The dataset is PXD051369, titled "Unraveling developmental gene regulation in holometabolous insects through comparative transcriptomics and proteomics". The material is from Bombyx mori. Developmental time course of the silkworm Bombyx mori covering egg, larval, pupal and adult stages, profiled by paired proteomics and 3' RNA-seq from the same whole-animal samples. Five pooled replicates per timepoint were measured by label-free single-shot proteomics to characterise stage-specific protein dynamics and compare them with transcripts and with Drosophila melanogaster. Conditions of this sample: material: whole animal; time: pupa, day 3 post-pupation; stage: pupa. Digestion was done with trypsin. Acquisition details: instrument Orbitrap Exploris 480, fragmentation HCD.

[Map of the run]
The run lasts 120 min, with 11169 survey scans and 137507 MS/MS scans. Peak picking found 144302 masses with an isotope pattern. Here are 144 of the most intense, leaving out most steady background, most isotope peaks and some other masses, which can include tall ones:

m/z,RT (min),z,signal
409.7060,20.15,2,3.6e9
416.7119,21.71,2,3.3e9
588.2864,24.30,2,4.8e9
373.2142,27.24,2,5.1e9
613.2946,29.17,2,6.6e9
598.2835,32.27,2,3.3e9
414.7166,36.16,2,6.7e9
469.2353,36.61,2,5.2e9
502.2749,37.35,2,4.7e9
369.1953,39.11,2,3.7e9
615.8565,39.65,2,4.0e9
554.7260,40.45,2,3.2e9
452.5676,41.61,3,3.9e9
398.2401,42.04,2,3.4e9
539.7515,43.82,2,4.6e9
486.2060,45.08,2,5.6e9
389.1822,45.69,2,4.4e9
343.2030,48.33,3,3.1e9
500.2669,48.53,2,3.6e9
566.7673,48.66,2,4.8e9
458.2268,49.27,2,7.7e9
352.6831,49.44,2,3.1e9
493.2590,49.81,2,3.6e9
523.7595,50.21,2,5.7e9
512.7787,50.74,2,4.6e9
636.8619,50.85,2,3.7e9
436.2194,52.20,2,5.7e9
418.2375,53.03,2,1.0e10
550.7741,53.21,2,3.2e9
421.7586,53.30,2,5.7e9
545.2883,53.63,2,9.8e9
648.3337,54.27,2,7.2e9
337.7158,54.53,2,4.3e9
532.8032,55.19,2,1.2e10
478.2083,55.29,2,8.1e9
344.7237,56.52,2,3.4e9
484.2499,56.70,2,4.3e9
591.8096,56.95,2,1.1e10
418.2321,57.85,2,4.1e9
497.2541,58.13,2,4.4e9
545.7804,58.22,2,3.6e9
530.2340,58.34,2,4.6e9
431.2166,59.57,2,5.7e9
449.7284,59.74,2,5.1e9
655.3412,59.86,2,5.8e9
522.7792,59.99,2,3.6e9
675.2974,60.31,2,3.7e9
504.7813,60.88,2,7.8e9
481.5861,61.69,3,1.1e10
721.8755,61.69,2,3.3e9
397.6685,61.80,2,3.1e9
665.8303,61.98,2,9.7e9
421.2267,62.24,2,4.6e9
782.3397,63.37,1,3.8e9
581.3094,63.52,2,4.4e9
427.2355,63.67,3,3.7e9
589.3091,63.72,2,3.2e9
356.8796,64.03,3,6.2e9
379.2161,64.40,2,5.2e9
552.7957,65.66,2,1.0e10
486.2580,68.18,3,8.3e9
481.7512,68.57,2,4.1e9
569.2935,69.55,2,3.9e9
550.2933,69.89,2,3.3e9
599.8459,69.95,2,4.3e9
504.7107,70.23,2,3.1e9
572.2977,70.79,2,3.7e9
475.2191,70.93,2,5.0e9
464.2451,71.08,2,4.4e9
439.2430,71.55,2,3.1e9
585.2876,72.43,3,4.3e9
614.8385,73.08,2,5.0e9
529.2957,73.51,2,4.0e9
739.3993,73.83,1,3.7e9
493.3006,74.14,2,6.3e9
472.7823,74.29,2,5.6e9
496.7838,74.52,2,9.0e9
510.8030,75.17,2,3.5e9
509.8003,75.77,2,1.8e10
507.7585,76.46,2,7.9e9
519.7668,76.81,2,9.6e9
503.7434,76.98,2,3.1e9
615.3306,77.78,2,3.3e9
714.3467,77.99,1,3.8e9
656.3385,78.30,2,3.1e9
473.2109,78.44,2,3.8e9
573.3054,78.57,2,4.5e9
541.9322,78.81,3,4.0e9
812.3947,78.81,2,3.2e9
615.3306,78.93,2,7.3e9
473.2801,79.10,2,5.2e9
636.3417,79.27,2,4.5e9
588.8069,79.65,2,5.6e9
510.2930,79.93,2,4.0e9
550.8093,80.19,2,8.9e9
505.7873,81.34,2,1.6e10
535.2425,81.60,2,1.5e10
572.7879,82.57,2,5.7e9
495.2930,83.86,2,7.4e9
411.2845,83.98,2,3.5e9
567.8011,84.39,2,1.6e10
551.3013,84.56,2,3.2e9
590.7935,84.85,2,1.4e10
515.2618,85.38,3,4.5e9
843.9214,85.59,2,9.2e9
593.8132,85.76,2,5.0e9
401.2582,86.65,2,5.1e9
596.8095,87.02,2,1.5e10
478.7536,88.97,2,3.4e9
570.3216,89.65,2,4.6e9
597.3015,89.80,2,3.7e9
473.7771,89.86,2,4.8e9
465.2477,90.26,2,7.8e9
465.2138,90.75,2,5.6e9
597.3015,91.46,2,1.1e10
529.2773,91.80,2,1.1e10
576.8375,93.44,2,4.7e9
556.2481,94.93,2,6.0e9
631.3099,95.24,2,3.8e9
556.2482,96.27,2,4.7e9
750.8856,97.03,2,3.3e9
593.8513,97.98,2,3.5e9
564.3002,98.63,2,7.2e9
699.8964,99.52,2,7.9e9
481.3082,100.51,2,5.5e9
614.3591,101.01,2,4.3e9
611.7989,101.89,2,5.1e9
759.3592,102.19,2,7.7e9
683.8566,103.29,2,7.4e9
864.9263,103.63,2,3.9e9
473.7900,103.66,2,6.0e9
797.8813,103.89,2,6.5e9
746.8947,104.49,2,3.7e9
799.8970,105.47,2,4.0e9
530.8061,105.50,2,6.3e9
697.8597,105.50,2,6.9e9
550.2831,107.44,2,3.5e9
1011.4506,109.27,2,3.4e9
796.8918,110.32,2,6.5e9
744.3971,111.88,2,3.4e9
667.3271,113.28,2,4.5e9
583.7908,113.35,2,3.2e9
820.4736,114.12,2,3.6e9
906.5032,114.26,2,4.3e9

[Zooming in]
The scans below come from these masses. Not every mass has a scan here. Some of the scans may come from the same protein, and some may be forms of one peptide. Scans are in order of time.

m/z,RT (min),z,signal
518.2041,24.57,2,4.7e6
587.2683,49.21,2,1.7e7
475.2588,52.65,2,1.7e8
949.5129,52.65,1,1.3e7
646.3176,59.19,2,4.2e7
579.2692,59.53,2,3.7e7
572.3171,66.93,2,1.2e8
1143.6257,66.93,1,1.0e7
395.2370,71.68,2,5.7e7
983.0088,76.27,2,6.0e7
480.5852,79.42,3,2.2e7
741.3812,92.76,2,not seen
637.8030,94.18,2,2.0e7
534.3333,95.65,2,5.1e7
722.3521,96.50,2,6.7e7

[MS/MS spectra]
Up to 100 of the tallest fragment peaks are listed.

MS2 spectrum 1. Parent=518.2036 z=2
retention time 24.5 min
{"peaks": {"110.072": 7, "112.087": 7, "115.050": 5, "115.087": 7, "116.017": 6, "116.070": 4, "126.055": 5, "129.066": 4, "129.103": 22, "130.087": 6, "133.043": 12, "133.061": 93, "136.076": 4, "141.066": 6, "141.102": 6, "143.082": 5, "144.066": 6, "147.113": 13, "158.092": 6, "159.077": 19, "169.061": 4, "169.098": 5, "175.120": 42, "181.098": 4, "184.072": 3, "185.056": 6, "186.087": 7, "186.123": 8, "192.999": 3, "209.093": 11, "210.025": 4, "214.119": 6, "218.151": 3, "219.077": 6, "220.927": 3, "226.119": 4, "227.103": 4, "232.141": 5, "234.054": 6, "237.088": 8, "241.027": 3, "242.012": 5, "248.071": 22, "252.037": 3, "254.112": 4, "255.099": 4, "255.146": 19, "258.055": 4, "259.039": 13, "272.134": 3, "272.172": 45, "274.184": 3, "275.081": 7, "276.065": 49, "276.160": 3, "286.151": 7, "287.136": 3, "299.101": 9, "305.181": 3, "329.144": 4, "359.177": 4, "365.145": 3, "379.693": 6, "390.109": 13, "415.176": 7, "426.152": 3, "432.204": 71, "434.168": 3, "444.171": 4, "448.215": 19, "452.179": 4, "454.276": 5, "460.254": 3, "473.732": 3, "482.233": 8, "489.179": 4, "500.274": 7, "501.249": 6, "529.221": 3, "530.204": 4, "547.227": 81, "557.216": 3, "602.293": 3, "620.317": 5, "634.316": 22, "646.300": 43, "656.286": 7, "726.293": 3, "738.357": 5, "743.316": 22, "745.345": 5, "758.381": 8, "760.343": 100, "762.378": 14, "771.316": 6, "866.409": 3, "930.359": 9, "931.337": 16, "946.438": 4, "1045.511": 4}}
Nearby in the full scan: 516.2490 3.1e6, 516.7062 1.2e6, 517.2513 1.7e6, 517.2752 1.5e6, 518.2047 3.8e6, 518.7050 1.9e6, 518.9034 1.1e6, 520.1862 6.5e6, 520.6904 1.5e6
Candidates:
- DC(+57.02)NVDC(+57.02)PR (99%)
Source protein: glutamine--fructose-6-phosphate transaminase (isomerizing) (101743496, A0A8R2ALC1)
Peak identities: 112.087 -> imm. R-NH3; 133.043 -> imm. C(cam); 158.092 -> y1-NH3+; 175.120 -> y1+; 186.123 -> int(NV-CO); 214.119 -> int(NV); 248.071 -> a2+; 255.146 -> y2-NH3+; 258.055 -> b2-H2O+; 272.172 -> y2+; 275.081 -> int(C(+57.02)N); 276.065 -> b2+; 329.144 -> int(NVD); 390.109 -> b3+; 415.176 -> y3-NH3+; 432.204 -> y3+; 452.179 -> y7-NH3++; 489.179 -> b4+; 529.221 -> y4-H2O+; 530.204 -> y4-NH3+; 547.227 -> y4+; 646.300 -> y5+; 743.316 -> y6-NH3+; 760.343 -> y6+

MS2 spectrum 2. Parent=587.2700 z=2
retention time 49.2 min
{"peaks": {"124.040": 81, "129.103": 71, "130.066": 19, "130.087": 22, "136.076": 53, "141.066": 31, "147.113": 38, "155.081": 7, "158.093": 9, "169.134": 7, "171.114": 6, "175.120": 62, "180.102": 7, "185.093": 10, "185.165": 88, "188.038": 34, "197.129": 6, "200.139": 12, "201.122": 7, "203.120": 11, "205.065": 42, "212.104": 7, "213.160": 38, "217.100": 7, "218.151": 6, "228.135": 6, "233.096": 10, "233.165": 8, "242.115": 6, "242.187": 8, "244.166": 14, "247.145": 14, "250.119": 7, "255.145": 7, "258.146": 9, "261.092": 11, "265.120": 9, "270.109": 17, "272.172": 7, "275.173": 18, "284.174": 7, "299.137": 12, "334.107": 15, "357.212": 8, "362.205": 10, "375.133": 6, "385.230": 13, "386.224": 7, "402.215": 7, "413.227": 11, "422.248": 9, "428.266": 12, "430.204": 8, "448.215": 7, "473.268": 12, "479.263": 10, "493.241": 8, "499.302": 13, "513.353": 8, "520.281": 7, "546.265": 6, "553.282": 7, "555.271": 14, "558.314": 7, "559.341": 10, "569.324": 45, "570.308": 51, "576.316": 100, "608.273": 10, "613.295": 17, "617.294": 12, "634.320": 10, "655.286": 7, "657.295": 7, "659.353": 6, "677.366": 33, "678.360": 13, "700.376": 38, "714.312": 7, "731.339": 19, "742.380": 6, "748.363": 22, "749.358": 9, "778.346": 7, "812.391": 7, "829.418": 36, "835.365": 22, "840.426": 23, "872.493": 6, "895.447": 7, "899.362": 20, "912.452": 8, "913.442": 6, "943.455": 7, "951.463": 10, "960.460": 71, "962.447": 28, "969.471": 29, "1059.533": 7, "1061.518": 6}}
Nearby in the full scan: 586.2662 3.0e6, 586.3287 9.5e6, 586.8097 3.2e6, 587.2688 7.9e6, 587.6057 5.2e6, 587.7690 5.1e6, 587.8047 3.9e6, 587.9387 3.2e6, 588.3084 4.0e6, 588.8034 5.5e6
Candidates:
- GM(+15.99)EYTPGFGAK (90%)
Source protein: Transmembrane BAX inhibitor motif-containing protein 5 (693078, Q2F5I3)
Peak identities: 129.103 -> y1-H2O+; 130.087 -> y1-NH3+; 136.076 -> imm. Y; 141.066 -> b2-CH4SO+; 147.113 -> y1+; 200.139 -> y2-H2O+; 201.122 -> y2-NH3+; 205.065 -> b2+; 218.151 -> y2+; 258.146 -> y3-NH3+; 270.109 -> b3-CH4SO+; 275.173 -> y3+; 334.107 -> b3+; 479.263 -> y5+; 555.271 -> parent-CH4SO++; 576.316 -> y6+; 659.353 -> y7-H2O+; 677.366 -> y7+; 835.365 -> b8-CH4SO+; 840.426 -> y8+; 899.362 -> b8+; 951.463 -> y9-H2O+; 969.471 -> y9+

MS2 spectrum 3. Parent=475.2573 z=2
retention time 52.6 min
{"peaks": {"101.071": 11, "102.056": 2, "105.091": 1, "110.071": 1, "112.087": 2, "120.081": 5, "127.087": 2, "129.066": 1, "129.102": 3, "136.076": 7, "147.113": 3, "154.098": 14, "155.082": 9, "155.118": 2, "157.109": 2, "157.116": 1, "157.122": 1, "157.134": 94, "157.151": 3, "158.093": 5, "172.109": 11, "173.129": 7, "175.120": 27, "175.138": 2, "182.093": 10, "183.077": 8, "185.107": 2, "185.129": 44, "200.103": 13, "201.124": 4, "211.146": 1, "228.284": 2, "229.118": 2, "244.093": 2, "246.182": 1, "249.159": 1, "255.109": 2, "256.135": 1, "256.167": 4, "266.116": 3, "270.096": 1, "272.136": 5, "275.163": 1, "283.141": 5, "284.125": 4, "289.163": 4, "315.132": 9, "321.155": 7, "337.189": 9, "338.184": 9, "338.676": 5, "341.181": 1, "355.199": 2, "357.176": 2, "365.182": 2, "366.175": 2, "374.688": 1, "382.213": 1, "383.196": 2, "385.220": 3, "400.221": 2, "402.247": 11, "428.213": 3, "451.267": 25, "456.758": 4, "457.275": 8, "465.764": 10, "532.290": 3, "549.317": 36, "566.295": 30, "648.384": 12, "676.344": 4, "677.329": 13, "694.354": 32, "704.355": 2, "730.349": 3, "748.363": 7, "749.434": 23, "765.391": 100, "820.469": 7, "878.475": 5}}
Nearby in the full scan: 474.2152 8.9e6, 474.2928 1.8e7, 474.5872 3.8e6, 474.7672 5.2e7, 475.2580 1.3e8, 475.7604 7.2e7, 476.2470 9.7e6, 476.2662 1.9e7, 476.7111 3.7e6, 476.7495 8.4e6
Candidates:
- ALAQDLYR (99%)
Source protein: glutamine--fructose-6-phosphate transaminase (isomerizing) (101743496, A0A8R2ALC1)
Peak identities: 101.071 -> imm. Q; 112.087 -> imm. R-NH3; 136.076 -> imm. Y; 157.109 -> y1-H2O+; 157.134 -> a2+; 158.093 -> y1-NH3+; 175.120 -> y1+; 185.129 -> b2+; 201.124 -> int(DL-CO); 229.118 -> int(DL); 244.093 -> int(QD); 256.167 -> b3+; 315.132 -> int(AQD); 321.155 -> y2-NH3+; 338.184 -> y2+; 338.676 -> y5-H2O++; 357.176 -> int(QDL); 374.688 -> y6-NH3++; 383.196 -> y6++; 428.213 -> int(LAQD); 451.267 -> y3+; 566.295 -> y4+; 676.344 -> y5-H2O+; 677.329 -> y5-NH3+; 694.354 -> y5+; 748.363 -> y6-NH3+; 765.391 -> y6+; 878.475 -> y7+
Further peaks fit a co-eluting peptide: QATVFLNR, 2+, precursor 474.77. Ions: 200.103 -> b2+; 289.163 -> y2+; 400.221 -> b4+; 402.247 -> y3+; 549.317 -> y4+; 648.384 -> y5+; 749.434 -> y6+; 820.469 -> y7+

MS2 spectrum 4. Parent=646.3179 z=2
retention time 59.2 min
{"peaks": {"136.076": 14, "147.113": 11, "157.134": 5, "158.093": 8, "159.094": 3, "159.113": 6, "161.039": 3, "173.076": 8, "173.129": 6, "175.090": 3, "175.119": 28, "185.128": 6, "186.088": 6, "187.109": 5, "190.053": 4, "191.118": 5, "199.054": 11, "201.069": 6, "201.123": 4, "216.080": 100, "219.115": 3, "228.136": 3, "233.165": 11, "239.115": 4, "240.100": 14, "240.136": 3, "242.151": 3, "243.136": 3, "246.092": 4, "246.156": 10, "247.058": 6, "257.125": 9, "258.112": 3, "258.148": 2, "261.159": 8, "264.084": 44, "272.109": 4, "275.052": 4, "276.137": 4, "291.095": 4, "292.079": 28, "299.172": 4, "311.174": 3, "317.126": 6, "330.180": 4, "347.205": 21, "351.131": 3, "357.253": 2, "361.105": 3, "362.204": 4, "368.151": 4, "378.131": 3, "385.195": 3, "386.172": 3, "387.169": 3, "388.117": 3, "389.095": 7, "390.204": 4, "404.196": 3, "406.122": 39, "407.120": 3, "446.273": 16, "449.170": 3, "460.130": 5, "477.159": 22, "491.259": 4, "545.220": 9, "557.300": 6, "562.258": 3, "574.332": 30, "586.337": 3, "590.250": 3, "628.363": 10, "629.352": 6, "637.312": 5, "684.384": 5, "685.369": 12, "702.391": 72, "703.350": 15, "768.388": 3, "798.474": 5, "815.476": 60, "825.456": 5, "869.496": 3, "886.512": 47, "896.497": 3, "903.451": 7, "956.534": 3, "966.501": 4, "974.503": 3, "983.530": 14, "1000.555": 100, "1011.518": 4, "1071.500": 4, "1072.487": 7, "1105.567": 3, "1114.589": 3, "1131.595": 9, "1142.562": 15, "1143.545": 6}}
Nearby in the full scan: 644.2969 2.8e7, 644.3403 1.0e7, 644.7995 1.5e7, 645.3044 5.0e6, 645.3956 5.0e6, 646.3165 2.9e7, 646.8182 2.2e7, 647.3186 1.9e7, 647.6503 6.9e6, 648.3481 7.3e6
Candidates:
- C(+57.02)MNALQQVTAR (99%)
Source protein: glutamine--fructose-6-phosphate transaminase (isomerizing) (101743496, A0A8R2ALC1)
Peak identities: 157.134 -> int(AL-CO); 158.093 -> y1-NH3+; 173.129 -> int(VT-CO); 175.119 -> y1+; 185.128 -> int(AL); 186.088 -> int(NA); 201.123 -> int(VT); 228.136 -> int(QV); 242.151 -> int(LQ); 246.092 -> int(MN); 246.156 -> y2+; 257.125 -> int(QQ); 264.084 -> a2+; 292.079 -> b2+; 299.172 -> int(NAL); 317.126 -> int(MNA); 330.180 -> y3-NH3+; 347.205 -> y3+; 378.131 -> a3+; 389.095 -> b3-NH3+; 406.122 -> b3+; 446.273 -> y4+; 460.130 -> b4-NH3+; 477.159 -> b4+; 557.300 -> y5-NH3+; 574.332 -> y5+; 637.312 -> parent-H2O++; 684.384 -> y6-H2O+; 685.369 -> y6-NH3+; 702.391 -> y6+; 815.476 -> y7+; 886.512 -> y8+; 983.530 -> y9-NH3+; 1000.555 -> y9+; 1131.595 -> y10+

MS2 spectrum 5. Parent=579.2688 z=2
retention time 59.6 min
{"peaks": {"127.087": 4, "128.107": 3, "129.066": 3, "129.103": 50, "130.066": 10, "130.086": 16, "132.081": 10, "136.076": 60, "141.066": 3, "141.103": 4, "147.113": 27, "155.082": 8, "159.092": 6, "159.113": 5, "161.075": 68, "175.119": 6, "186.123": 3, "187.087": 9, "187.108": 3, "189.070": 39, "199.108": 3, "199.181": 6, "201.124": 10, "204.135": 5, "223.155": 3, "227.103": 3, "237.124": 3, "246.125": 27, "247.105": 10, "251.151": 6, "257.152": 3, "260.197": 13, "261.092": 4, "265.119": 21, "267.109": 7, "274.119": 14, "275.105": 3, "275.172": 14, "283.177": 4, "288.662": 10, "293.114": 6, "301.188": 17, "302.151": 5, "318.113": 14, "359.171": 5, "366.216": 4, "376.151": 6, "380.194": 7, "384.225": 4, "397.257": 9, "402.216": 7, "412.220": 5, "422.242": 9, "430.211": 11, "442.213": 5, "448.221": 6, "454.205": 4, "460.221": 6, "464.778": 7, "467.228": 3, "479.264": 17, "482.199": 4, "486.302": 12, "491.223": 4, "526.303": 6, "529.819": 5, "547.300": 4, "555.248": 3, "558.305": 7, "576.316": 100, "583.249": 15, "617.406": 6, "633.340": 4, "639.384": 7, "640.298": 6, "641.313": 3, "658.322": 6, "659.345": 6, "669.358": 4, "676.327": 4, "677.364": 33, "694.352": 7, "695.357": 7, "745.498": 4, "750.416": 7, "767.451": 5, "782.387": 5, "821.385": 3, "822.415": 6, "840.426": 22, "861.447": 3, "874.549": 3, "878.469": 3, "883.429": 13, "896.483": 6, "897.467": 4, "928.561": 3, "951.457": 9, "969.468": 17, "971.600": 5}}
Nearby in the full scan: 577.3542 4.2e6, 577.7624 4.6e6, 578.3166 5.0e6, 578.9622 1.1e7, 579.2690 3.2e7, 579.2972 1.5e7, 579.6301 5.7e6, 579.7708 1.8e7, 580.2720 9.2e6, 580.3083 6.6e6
Against scan 2, the neutral mass is about 16.00 Da lighter. Recurring here: scan 2's y1+, y3+, y5+, y6+, y7+, y8+ and y9+. Moved by the same mass: scan 2's b3+ to 318.113.
Candidates:
- GMEYTPGFGAK (98%)
Source protein: Transmembrane BAX inhibitor motif-containing protein 5 (693078, Q2F5I3)
Peak identities: 127.087 -> int(PG-CO); 129.066 -> int(GA); 129.103 -> y1-H2O+; 130.086 -> y1-NH3+; 136.076 -> imm. Y; 147.113 -> y1+; 155.082 -> int(PG); 161.075 -> a2+; 189.070 -> b2+; 199.108 -> int(TP); 201.124 -> y2-NH3+; 237.124 -> int(YT-CO); 261.092 -> int(ME); 265.119 -> int(YT); 275.172 -> y3+; 288.662 -> y6++; 302.151 -> int(PGF); 318.113 -> b3+; 359.171 -> int(PGFG); 422.242 -> y4+; 430.211 -> int(PGFGA); 479.264 -> y5+; 576.316 -> y6+; 677.364 -> y7+; 822.415 -> y8-H2O+; 840.426 -> y8+; 951.457 -> y9-H2O+; 969.468 -> y9+
Further peaks fit a co-eluting peptide: EYKGPTYEQLEHLK, 3+, precursor 578.96. Ions: 260.197 -> y2+; 293.114 -> b2+; 397.257 -> y3+; 526.303 -> y4+; 639.384 -> y5+; 676.327 -> b6+; 896.483 -> y7+

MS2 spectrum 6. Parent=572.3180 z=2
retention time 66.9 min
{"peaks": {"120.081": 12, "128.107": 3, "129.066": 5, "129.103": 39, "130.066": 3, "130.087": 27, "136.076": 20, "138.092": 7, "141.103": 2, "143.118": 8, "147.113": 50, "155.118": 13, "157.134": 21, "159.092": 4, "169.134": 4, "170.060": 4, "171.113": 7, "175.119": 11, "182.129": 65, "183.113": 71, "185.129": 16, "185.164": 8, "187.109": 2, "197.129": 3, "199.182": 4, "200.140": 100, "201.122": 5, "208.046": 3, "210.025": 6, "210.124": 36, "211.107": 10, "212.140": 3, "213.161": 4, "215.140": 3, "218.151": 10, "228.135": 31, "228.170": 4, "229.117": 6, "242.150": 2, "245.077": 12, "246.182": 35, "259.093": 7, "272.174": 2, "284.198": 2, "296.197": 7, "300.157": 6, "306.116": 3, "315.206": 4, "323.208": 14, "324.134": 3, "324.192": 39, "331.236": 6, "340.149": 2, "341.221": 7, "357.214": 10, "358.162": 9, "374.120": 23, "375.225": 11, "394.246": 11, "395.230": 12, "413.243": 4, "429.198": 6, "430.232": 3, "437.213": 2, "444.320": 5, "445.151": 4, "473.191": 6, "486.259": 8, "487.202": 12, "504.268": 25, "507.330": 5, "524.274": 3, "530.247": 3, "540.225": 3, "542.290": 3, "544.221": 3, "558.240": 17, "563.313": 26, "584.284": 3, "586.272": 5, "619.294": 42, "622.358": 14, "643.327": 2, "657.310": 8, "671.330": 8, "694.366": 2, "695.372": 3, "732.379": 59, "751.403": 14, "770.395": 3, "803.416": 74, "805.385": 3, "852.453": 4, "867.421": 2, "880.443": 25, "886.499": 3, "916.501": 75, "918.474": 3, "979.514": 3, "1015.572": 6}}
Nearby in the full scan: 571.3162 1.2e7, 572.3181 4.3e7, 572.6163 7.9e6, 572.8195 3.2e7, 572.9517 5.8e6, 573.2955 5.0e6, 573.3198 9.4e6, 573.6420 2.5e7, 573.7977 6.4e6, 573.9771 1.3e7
Candidates:
- QVLALDEEVK (99%)
Source protein: glutamine--fructose-6-phosphate transaminase (isomerizing) (101743496, A0A8R2ALC1)
Peak identities: 129.103 -> y1-H2O+; 130.087 -> y1-NH3+; 147.113 -> y1+; 157.134 -> int(LA-CO); 185.129 -> int(LA); 185.164 -> int(VL-CO); 200.140 -> a2+; 201.122 -> int(LD-CO); 210.124 -> b2-H2O+; 211.107 -> b2-NH3+; 213.161 -> int(VL); 228.135 -> b2+; 228.170 -> y2-H2O+; 229.117 -> int(LD); 245.077 -> int(DE); 246.182 -> y2+; 259.093 -> int(EE); 284.198 -> int(VLA); 323.208 -> b3-H2O+; 324.192 -> b3-NH3+; 340.149 -> int(LDE-H2O); 341.221 -> b3+; 357.214 -> y3-H2O+; 358.162 -> int(LDE); 374.120 -> int(DEE); 375.225 -> y3+; 394.246 -> b4-H2O+; 395.230 -> b4-NH3+; 413.243 -> int(LALD); 429.198 -> int(ALDE); 473.191 -> int(DEEV); 486.259 -> y4-H2O+; 487.202 -> int(LDEE); 504.268 -> y4+; 507.330 -> b5-H2O+; 563.313 -> parent-H2O++; 619.294 -> y5+; 622.358 -> b6-H2O+; 732.379 -> y6+; 751.403 -> b7-H2O+; 803.416 -> y7+; 880.443 -> b8-H2O+; 916.501 -> y8+; 979.514 -> b9-H2O+; 1015.572 -> y9+
Further peaks fit a co-eluting peptide: LGEHFENDDDVIIAK, 3+, precursor 572.28. Ions: 171.113 -> b2+; 218.151 -> y2+; 300.157 -> b3+; 331.236 -> y3+; 437.213 -> b4+; 444.320 -> y4+; 584.284 -> b5+

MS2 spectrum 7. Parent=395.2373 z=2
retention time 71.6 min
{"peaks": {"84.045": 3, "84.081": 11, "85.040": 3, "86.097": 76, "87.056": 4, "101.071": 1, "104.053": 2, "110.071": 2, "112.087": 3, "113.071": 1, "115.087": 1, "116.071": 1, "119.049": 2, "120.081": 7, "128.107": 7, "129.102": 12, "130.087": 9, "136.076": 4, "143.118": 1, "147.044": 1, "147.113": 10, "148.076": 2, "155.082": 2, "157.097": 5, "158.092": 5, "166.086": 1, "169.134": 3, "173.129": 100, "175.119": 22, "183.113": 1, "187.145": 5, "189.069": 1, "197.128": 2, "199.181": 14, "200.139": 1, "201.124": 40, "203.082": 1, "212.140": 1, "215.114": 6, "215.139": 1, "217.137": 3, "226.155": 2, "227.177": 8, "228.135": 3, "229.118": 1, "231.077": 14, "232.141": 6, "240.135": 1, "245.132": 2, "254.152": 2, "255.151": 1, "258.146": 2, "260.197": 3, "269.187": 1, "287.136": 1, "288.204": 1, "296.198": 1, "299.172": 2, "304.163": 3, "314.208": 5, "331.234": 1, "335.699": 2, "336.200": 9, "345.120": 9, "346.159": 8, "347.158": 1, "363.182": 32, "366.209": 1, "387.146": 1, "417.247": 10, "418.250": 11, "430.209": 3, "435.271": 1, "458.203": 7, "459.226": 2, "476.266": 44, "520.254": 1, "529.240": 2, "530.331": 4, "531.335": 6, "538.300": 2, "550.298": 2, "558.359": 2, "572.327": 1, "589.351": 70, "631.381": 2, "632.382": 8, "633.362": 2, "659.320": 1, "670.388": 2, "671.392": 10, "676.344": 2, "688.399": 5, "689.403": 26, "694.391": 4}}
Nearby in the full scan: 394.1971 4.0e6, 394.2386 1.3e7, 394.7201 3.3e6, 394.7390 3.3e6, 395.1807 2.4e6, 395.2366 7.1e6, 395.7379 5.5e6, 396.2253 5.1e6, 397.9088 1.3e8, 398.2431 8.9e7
Candidates:
- SLLIMGR (75%)
Source protein: glutamine--fructose-6-phosphate transaminase (isomerizing) (101743496, A0A8R2ALC1), if the peptide is right
Peak identities: 86.097 -> imm. L/I; 104.053 -> imm. M; 112.087 -> imm. R-NH3; 158.092 -> y1-NH3+; 173.129 -> a2+; 175.119 -> y1+; 183.113 -> b2-H2O+; 189.069 -> int(MG); 199.181 -> int(LL-CO); 201.124 -> b2+; 215.114 -> y2-NH3+; 217.137 -> int(IM-CO); 227.177 -> int(LL); 232.141 -> y2+; 245.132 -> int(IM); 296.198 -> b3-H2O+; 314.208 -> b3+; 346.159 -> y3-NH3+; 363.182 -> y3+; 476.266 -> y4+; 572.327 -> y5-NH3+; 589.351 -> y5+

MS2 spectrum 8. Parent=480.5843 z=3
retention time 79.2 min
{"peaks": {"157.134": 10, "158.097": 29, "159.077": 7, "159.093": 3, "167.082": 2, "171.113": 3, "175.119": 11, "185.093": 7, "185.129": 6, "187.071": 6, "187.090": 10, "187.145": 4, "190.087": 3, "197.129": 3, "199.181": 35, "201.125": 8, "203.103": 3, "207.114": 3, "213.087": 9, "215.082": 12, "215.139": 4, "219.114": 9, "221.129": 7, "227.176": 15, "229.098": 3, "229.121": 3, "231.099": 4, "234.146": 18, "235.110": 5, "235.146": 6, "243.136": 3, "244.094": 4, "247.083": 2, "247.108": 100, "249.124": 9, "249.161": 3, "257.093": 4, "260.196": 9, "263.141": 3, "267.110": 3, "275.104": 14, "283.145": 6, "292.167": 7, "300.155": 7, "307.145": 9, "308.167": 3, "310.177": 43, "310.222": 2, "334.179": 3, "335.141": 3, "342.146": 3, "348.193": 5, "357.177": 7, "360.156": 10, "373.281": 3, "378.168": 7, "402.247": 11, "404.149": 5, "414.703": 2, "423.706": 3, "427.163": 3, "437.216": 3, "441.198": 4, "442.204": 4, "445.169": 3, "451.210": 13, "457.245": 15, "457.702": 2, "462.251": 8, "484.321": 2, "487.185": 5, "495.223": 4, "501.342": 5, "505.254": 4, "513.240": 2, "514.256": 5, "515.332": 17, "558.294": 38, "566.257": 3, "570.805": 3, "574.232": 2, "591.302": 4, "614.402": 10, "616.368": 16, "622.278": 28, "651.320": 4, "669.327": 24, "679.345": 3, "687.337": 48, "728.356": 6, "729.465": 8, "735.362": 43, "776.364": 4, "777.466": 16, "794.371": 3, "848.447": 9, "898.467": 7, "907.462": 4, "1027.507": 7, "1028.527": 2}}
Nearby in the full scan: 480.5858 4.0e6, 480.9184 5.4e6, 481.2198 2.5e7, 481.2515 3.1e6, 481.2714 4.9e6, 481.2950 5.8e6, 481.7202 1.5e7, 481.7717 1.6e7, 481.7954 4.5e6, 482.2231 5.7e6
Candidates:
- ADIIEGLHELDSK (90%)
Source protein: glutamine--fructose-6-phosphate transaminase (isomerizing) (101743496, A0A8R2ALC1)
Peak identities: 159.077 -> a2+; 187.071 -> b2+; 234.146 -> y2+; 300.155 -> b3+; 462.251 -> y4+; 505.254 -> y9-H2O++; 514.256 -> y9++; 570.805 -> y10++; 591.302 -> y5+; 728.356 -> y6+; 898.467 -> y8+; 1027.507 -> y9+

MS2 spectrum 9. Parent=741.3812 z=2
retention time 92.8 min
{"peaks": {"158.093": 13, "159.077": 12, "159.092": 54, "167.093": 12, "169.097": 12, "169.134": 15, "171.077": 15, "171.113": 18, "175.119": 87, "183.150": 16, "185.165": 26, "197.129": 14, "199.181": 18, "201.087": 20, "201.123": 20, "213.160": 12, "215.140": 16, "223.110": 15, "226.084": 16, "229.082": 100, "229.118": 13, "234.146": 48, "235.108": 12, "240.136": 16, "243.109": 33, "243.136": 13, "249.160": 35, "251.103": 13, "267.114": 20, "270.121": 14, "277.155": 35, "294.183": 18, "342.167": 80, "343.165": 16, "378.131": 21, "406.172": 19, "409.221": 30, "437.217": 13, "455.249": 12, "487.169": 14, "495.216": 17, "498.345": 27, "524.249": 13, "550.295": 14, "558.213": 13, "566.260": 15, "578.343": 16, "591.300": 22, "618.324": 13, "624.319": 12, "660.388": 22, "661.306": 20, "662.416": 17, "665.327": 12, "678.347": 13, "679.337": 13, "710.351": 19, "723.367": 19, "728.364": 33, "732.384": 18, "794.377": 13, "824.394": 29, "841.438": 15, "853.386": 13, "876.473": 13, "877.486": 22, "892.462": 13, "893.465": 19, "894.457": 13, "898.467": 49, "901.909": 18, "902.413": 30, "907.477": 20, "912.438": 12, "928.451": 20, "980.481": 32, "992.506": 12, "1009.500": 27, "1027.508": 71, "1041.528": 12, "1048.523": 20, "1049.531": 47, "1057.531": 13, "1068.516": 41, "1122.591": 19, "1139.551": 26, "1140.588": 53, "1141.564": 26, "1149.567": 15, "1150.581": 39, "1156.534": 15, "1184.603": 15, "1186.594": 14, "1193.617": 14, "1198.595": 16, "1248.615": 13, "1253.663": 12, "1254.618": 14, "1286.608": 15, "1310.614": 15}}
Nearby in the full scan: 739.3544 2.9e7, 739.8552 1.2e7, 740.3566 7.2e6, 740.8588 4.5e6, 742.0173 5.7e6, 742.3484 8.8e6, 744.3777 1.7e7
Against scan 8, the neutral mass is about 42.02 Da heavier. Shared peaks include scan 8's y2+, y5+, y6+, y8+ and y9+. Shifted by that mass: that scan's b2+ to 229.082, b3+ to 342.167.
Candidates:
- (+42.01)-ADIIEGLHELDSK (90%)
Source protein: glutamine--fructose-6-phosphate transaminase (isomerizing) (101743496, A0A8R2ALC1)
Peak identities: 201.087 -> a2+; 229.082 -> b2+; 234.146 -> y2+; 342.167 -> b3+; 437.217 -> int(EGLH); 455.249 -> b4+; 591.300 -> y5+; 710.351 -> y6-H2O+; 728.364 -> y6+; 732.384 -> parent-H2O++; 841.438 -> y7+; 898.467 -> y8+; 1009.500 -> y9-H2O+; 1027.508 -> y9+; 1122.591 -> y10-H2O+; 1140.588 -> y10+; 1248.615 -> b11+; 1253.663 -> y11+

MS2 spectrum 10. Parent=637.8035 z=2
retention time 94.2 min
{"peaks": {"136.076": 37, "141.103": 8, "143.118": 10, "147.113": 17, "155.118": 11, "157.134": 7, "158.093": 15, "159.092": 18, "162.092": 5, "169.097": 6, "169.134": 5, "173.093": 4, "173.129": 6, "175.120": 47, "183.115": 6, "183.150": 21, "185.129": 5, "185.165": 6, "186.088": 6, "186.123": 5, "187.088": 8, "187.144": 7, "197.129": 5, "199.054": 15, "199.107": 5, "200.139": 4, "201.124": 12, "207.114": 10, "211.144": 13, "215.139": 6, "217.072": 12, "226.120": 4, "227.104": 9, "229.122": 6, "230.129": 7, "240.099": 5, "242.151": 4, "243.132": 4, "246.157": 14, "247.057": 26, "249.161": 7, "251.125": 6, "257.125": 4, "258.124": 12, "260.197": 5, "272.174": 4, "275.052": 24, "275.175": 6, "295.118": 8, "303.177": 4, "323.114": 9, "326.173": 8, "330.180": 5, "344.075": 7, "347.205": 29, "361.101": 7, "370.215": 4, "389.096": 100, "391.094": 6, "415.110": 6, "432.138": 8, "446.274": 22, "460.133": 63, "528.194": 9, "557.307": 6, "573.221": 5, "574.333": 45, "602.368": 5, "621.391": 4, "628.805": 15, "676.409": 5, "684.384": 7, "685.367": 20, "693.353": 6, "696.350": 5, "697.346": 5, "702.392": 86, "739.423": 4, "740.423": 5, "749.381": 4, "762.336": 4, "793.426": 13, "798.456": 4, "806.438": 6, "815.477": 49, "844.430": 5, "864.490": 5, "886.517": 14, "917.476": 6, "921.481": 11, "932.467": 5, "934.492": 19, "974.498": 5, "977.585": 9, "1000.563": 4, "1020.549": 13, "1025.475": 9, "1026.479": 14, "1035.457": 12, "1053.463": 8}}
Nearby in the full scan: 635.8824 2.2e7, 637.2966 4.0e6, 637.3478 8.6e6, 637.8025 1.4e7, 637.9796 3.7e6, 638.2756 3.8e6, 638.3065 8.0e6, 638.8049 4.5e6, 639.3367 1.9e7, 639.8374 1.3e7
Against scan 4, the neutral mass is about 17.03 Da lighter. The peaks in common include scan 4's y2+, y3+, y4+, y5+, y6+, y7+, y8+ and y9+. Moved by the same mass: that scan's b2+ to 275.052, b3+ to 389.096, b4+ to 460.133.
Candidates:
- C(+39.99)MNALQQVTAR (75%)
Source protein: glutamine--fructose-6-phosphate transaminase (isomerizing) (101743496, A0A8R2ALC1), if the peptide is right
Peak identities: 157.134 -> int(AL-CO); 158.093 -> y1-NH3+; 173.093 -> int(TA); 173.129 -> int(VT-CO); 175.120 -> y1+; 183.115 -> int(VT-H2O); 185.129 -> int(AL); 186.088 -> int(NA); 201.124 -> int(VT); 242.151 -> int(LQ); 246.157 -> y2+; 247.057 -> a2+; 257.125 -> int(QQ); 275.052 -> b2+; 330.180 -> y3-NH3+; 347.205 -> y3+; 361.101 -> a3+; 389.096 -> b3+; 432.138 -> a4+; 446.274 -> y4+; 460.133 -> b4+; 557.307 -> y5-NH3+; 573.221 -> b5+; 574.333 -> y5+; 628.805 -> parent-H2O++; 684.384 -> y6-H2O+; 685.367 -> y6-NH3+; 702.392 -> y6+; 798.456 -> y7-NH3+; 815.477 -> y7+; 886.517 -> y8+; 1000.563 -> y9+

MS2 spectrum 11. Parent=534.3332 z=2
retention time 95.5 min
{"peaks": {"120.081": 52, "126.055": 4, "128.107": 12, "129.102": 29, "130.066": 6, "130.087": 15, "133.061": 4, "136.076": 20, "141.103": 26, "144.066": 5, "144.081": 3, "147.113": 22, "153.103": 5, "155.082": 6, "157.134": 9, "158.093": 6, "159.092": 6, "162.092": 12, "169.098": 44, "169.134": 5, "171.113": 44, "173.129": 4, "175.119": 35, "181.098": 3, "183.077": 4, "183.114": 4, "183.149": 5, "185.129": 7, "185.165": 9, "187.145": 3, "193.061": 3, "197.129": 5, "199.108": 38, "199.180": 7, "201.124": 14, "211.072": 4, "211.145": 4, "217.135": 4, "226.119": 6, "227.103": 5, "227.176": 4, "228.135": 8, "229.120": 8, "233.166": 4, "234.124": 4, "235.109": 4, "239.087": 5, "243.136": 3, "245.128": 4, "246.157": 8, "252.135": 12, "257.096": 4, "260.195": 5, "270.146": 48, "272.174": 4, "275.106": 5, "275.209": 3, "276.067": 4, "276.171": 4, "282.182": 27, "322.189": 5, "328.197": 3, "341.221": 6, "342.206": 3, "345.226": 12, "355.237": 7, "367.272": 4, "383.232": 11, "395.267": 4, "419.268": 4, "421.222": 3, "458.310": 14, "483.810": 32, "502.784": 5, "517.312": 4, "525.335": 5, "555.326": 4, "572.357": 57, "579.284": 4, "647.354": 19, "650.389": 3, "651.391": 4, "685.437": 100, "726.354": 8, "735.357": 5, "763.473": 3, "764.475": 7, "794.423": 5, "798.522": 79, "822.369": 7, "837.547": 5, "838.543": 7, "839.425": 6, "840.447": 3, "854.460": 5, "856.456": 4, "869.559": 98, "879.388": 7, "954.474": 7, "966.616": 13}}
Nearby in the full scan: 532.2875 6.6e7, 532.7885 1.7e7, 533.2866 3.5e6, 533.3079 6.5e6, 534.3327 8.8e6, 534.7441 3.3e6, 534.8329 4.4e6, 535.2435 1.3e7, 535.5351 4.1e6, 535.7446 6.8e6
Candidates:
- TPALLNLVAR (99%)
Source protein: Transmembrane BAX inhibitor motif-containing protein 5 (693078, Q2F5I3)
Peak identities: 141.103 -> int(PA-CO); 157.134 -> int(AL-CO); 158.093 -> y1-NH3+; 169.098 -> int(PA); 171.113 -> a2+; 175.119 -> y1+; 181.098 -> b2-H2O+; 185.129 -> int(AL); 199.108 -> b2+; 199.180 -> int(LL-CO); 227.176 -> int(LL); 228.135 -> int(LN); 246.157 -> y2+; 252.135 -> b3-H2O+; 270.146 -> b3+; 282.182 -> int(PAL); 328.197 -> y3-NH3+; 341.221 -> int(LLN); 345.226 -> y3+; 355.237 -> a4+; 383.232 -> b4+; 395.267 -> int(PALL); 458.310 -> y4+; 483.810 -> y9++; 555.326 -> y5-NH3+; 572.357 -> y5+; 685.437 -> y6+; 798.522 -> y7+; 869.559 -> y8+; 966.616 -> y9+

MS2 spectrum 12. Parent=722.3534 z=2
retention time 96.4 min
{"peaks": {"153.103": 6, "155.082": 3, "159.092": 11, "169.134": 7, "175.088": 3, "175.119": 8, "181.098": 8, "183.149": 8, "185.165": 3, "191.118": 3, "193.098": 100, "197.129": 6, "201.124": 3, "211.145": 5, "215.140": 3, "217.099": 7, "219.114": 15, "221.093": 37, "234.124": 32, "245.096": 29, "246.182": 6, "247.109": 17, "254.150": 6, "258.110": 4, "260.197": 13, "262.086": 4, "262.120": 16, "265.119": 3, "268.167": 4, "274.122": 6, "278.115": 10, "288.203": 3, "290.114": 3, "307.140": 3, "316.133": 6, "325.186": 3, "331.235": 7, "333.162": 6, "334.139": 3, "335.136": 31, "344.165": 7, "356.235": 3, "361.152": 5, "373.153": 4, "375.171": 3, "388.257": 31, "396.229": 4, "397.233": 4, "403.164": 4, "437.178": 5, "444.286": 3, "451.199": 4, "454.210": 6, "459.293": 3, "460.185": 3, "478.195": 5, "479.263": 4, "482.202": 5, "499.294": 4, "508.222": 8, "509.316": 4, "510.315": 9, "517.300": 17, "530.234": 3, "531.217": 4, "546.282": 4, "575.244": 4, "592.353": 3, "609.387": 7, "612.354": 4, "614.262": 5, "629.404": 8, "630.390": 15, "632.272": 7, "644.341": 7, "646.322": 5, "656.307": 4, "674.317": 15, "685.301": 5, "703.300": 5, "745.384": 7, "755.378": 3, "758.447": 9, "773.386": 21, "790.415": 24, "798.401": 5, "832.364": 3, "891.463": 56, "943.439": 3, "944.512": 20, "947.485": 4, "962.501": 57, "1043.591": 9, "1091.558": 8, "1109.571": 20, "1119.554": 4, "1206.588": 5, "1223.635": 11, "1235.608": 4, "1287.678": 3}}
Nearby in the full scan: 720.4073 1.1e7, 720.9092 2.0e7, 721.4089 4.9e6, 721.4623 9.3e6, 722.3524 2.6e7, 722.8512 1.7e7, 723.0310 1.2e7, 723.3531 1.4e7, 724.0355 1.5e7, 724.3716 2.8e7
Candidates:
- GYNFATC(+57.02)LEGALK (99%)
Source protein: glutamine--fructose-6-phosphate transaminase (isomerizing) (101743496, A0A8R2ALC1)
Peak identities: 191.118 -> int(FA-CO); 193.098 -> a2+; 219.114 -> int(FA); 221.093 -> b2+; 234.124 -> int(NF-CO); 258.110 -> int(EGA); 260.197 -> y2+; 262.086 -> int(TC(+57.02)); 262.120 -> int(NF); 274.122 -> int(C(+57.02)L); 278.115 -> int(YN); 307.140 -> a3+; 331.235 -> y3+; 335.136 -> b3+; 375.171 -> int(TC(+57.02)L); 388.257 -> y4+; 403.164 -> int(C(+57.02)LE); 454.210 -> a4+; 460.185 -> int(C(+57.02)LEG); 482.202 -> b4+; 499.294 -> y5-H2O+; 517.300 -> y5+; 546.282 -> y10-H2O++; 630.390 -> y6+; 773.386 -> y7-NH3+; 790.415 -> y7+; 891.463 -> y8+; 962.501 -> y9+; 1091.558 -> y10-H2O+; 1109.571 -> y10+; 1206.588 -> y11-NH3+

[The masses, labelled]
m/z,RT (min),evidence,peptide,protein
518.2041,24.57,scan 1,DC(+57.02)NVDC(+57.02)PR,glutamine--fructose-6-phosphate transaminase (isomerizing) (A0A8R2ALC1)
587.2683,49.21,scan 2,GM(+15.99)EYTPGFGAK,Transmembrane BAX inhibitor motif-containing protein 5 (Q2F5I3)
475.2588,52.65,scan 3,ALAQDLYR,glutamine--fructose-6-phosphate transaminase (isomerizing) (A0A8R2ALC1)
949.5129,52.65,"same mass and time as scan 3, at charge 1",ALAQDLYR,glutamine--fructose-6-phosphate transaminase (isomerizing) (A0A8R2ALC1)
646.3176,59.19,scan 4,C(+57.02)MNALQQVTAR,glutamine--fructose-6-phosphate transaminase (isomerizing) (A0A8R2ALC1)
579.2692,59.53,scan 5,GMEYTPGFGAK,Transmembrane BAX inhibitor motif-containing protein 5 (Q2F5I3)
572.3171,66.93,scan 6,QVLALDEEVK,glutamine--fructose-6-phosphate transaminase (isomerizing) (A0A8R2ALC1)
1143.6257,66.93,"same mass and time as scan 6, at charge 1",QVLALDEEVK,glutamine--fructose-6-phosphate transaminase (isomerizing) (A0A8R2ALC1)
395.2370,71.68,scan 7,SLLIMGR (uncertain),"glutamine--fructose-6-phosphate transaminase (isomerizing) (A0A8R2ALC1), if the peptide is right"
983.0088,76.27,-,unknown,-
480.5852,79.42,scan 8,ADIIEGLHELDSK,glutamine--fructose-6-phosphate transaminase (isomerizing) (A0A8R2ALC1)
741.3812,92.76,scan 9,(+42.01)-ADIIEGLHELDSK,glutamine--fructose-6-phosphate transaminase (isomerizing) (A0A8R2ALC1)
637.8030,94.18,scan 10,C(+39.99)MNALQQVTAR (uncertain),"glutamine--fructose-6-phosphate transaminase (isomerizing) (A0A8R2ALC1), if the peptide is right"
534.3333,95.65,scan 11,TPALLNLVAR,Transmembrane BAX inhibitor motif-containing protein 5 (Q2F5I3)
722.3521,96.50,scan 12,GYNFATC(+57.02)LEGALK,glutamine--fructose-6-phosphate transaminase (isomerizing) (A0A8R2ALC1)

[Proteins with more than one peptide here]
- Scans 1, 3, 4, 6, 8, 9 and 12: 6 peptides of glutamine--fructose-6-phosphate transaminase (isomerizing) (101743496, A0A8R2ALC1). These scans cover residues 497-509, 512-529, 539-551, 595-605 and 658-665 of its 674 residues. Scans 7 and 10 may belong here too.
- Scans 2, 5 and 11: 2 peptides of Transmembrane BAX inhibitor motif-containing protein 5 (693078, Q2F5I3). These scans cover residues 133-142 and 164-174 of its 331 residues.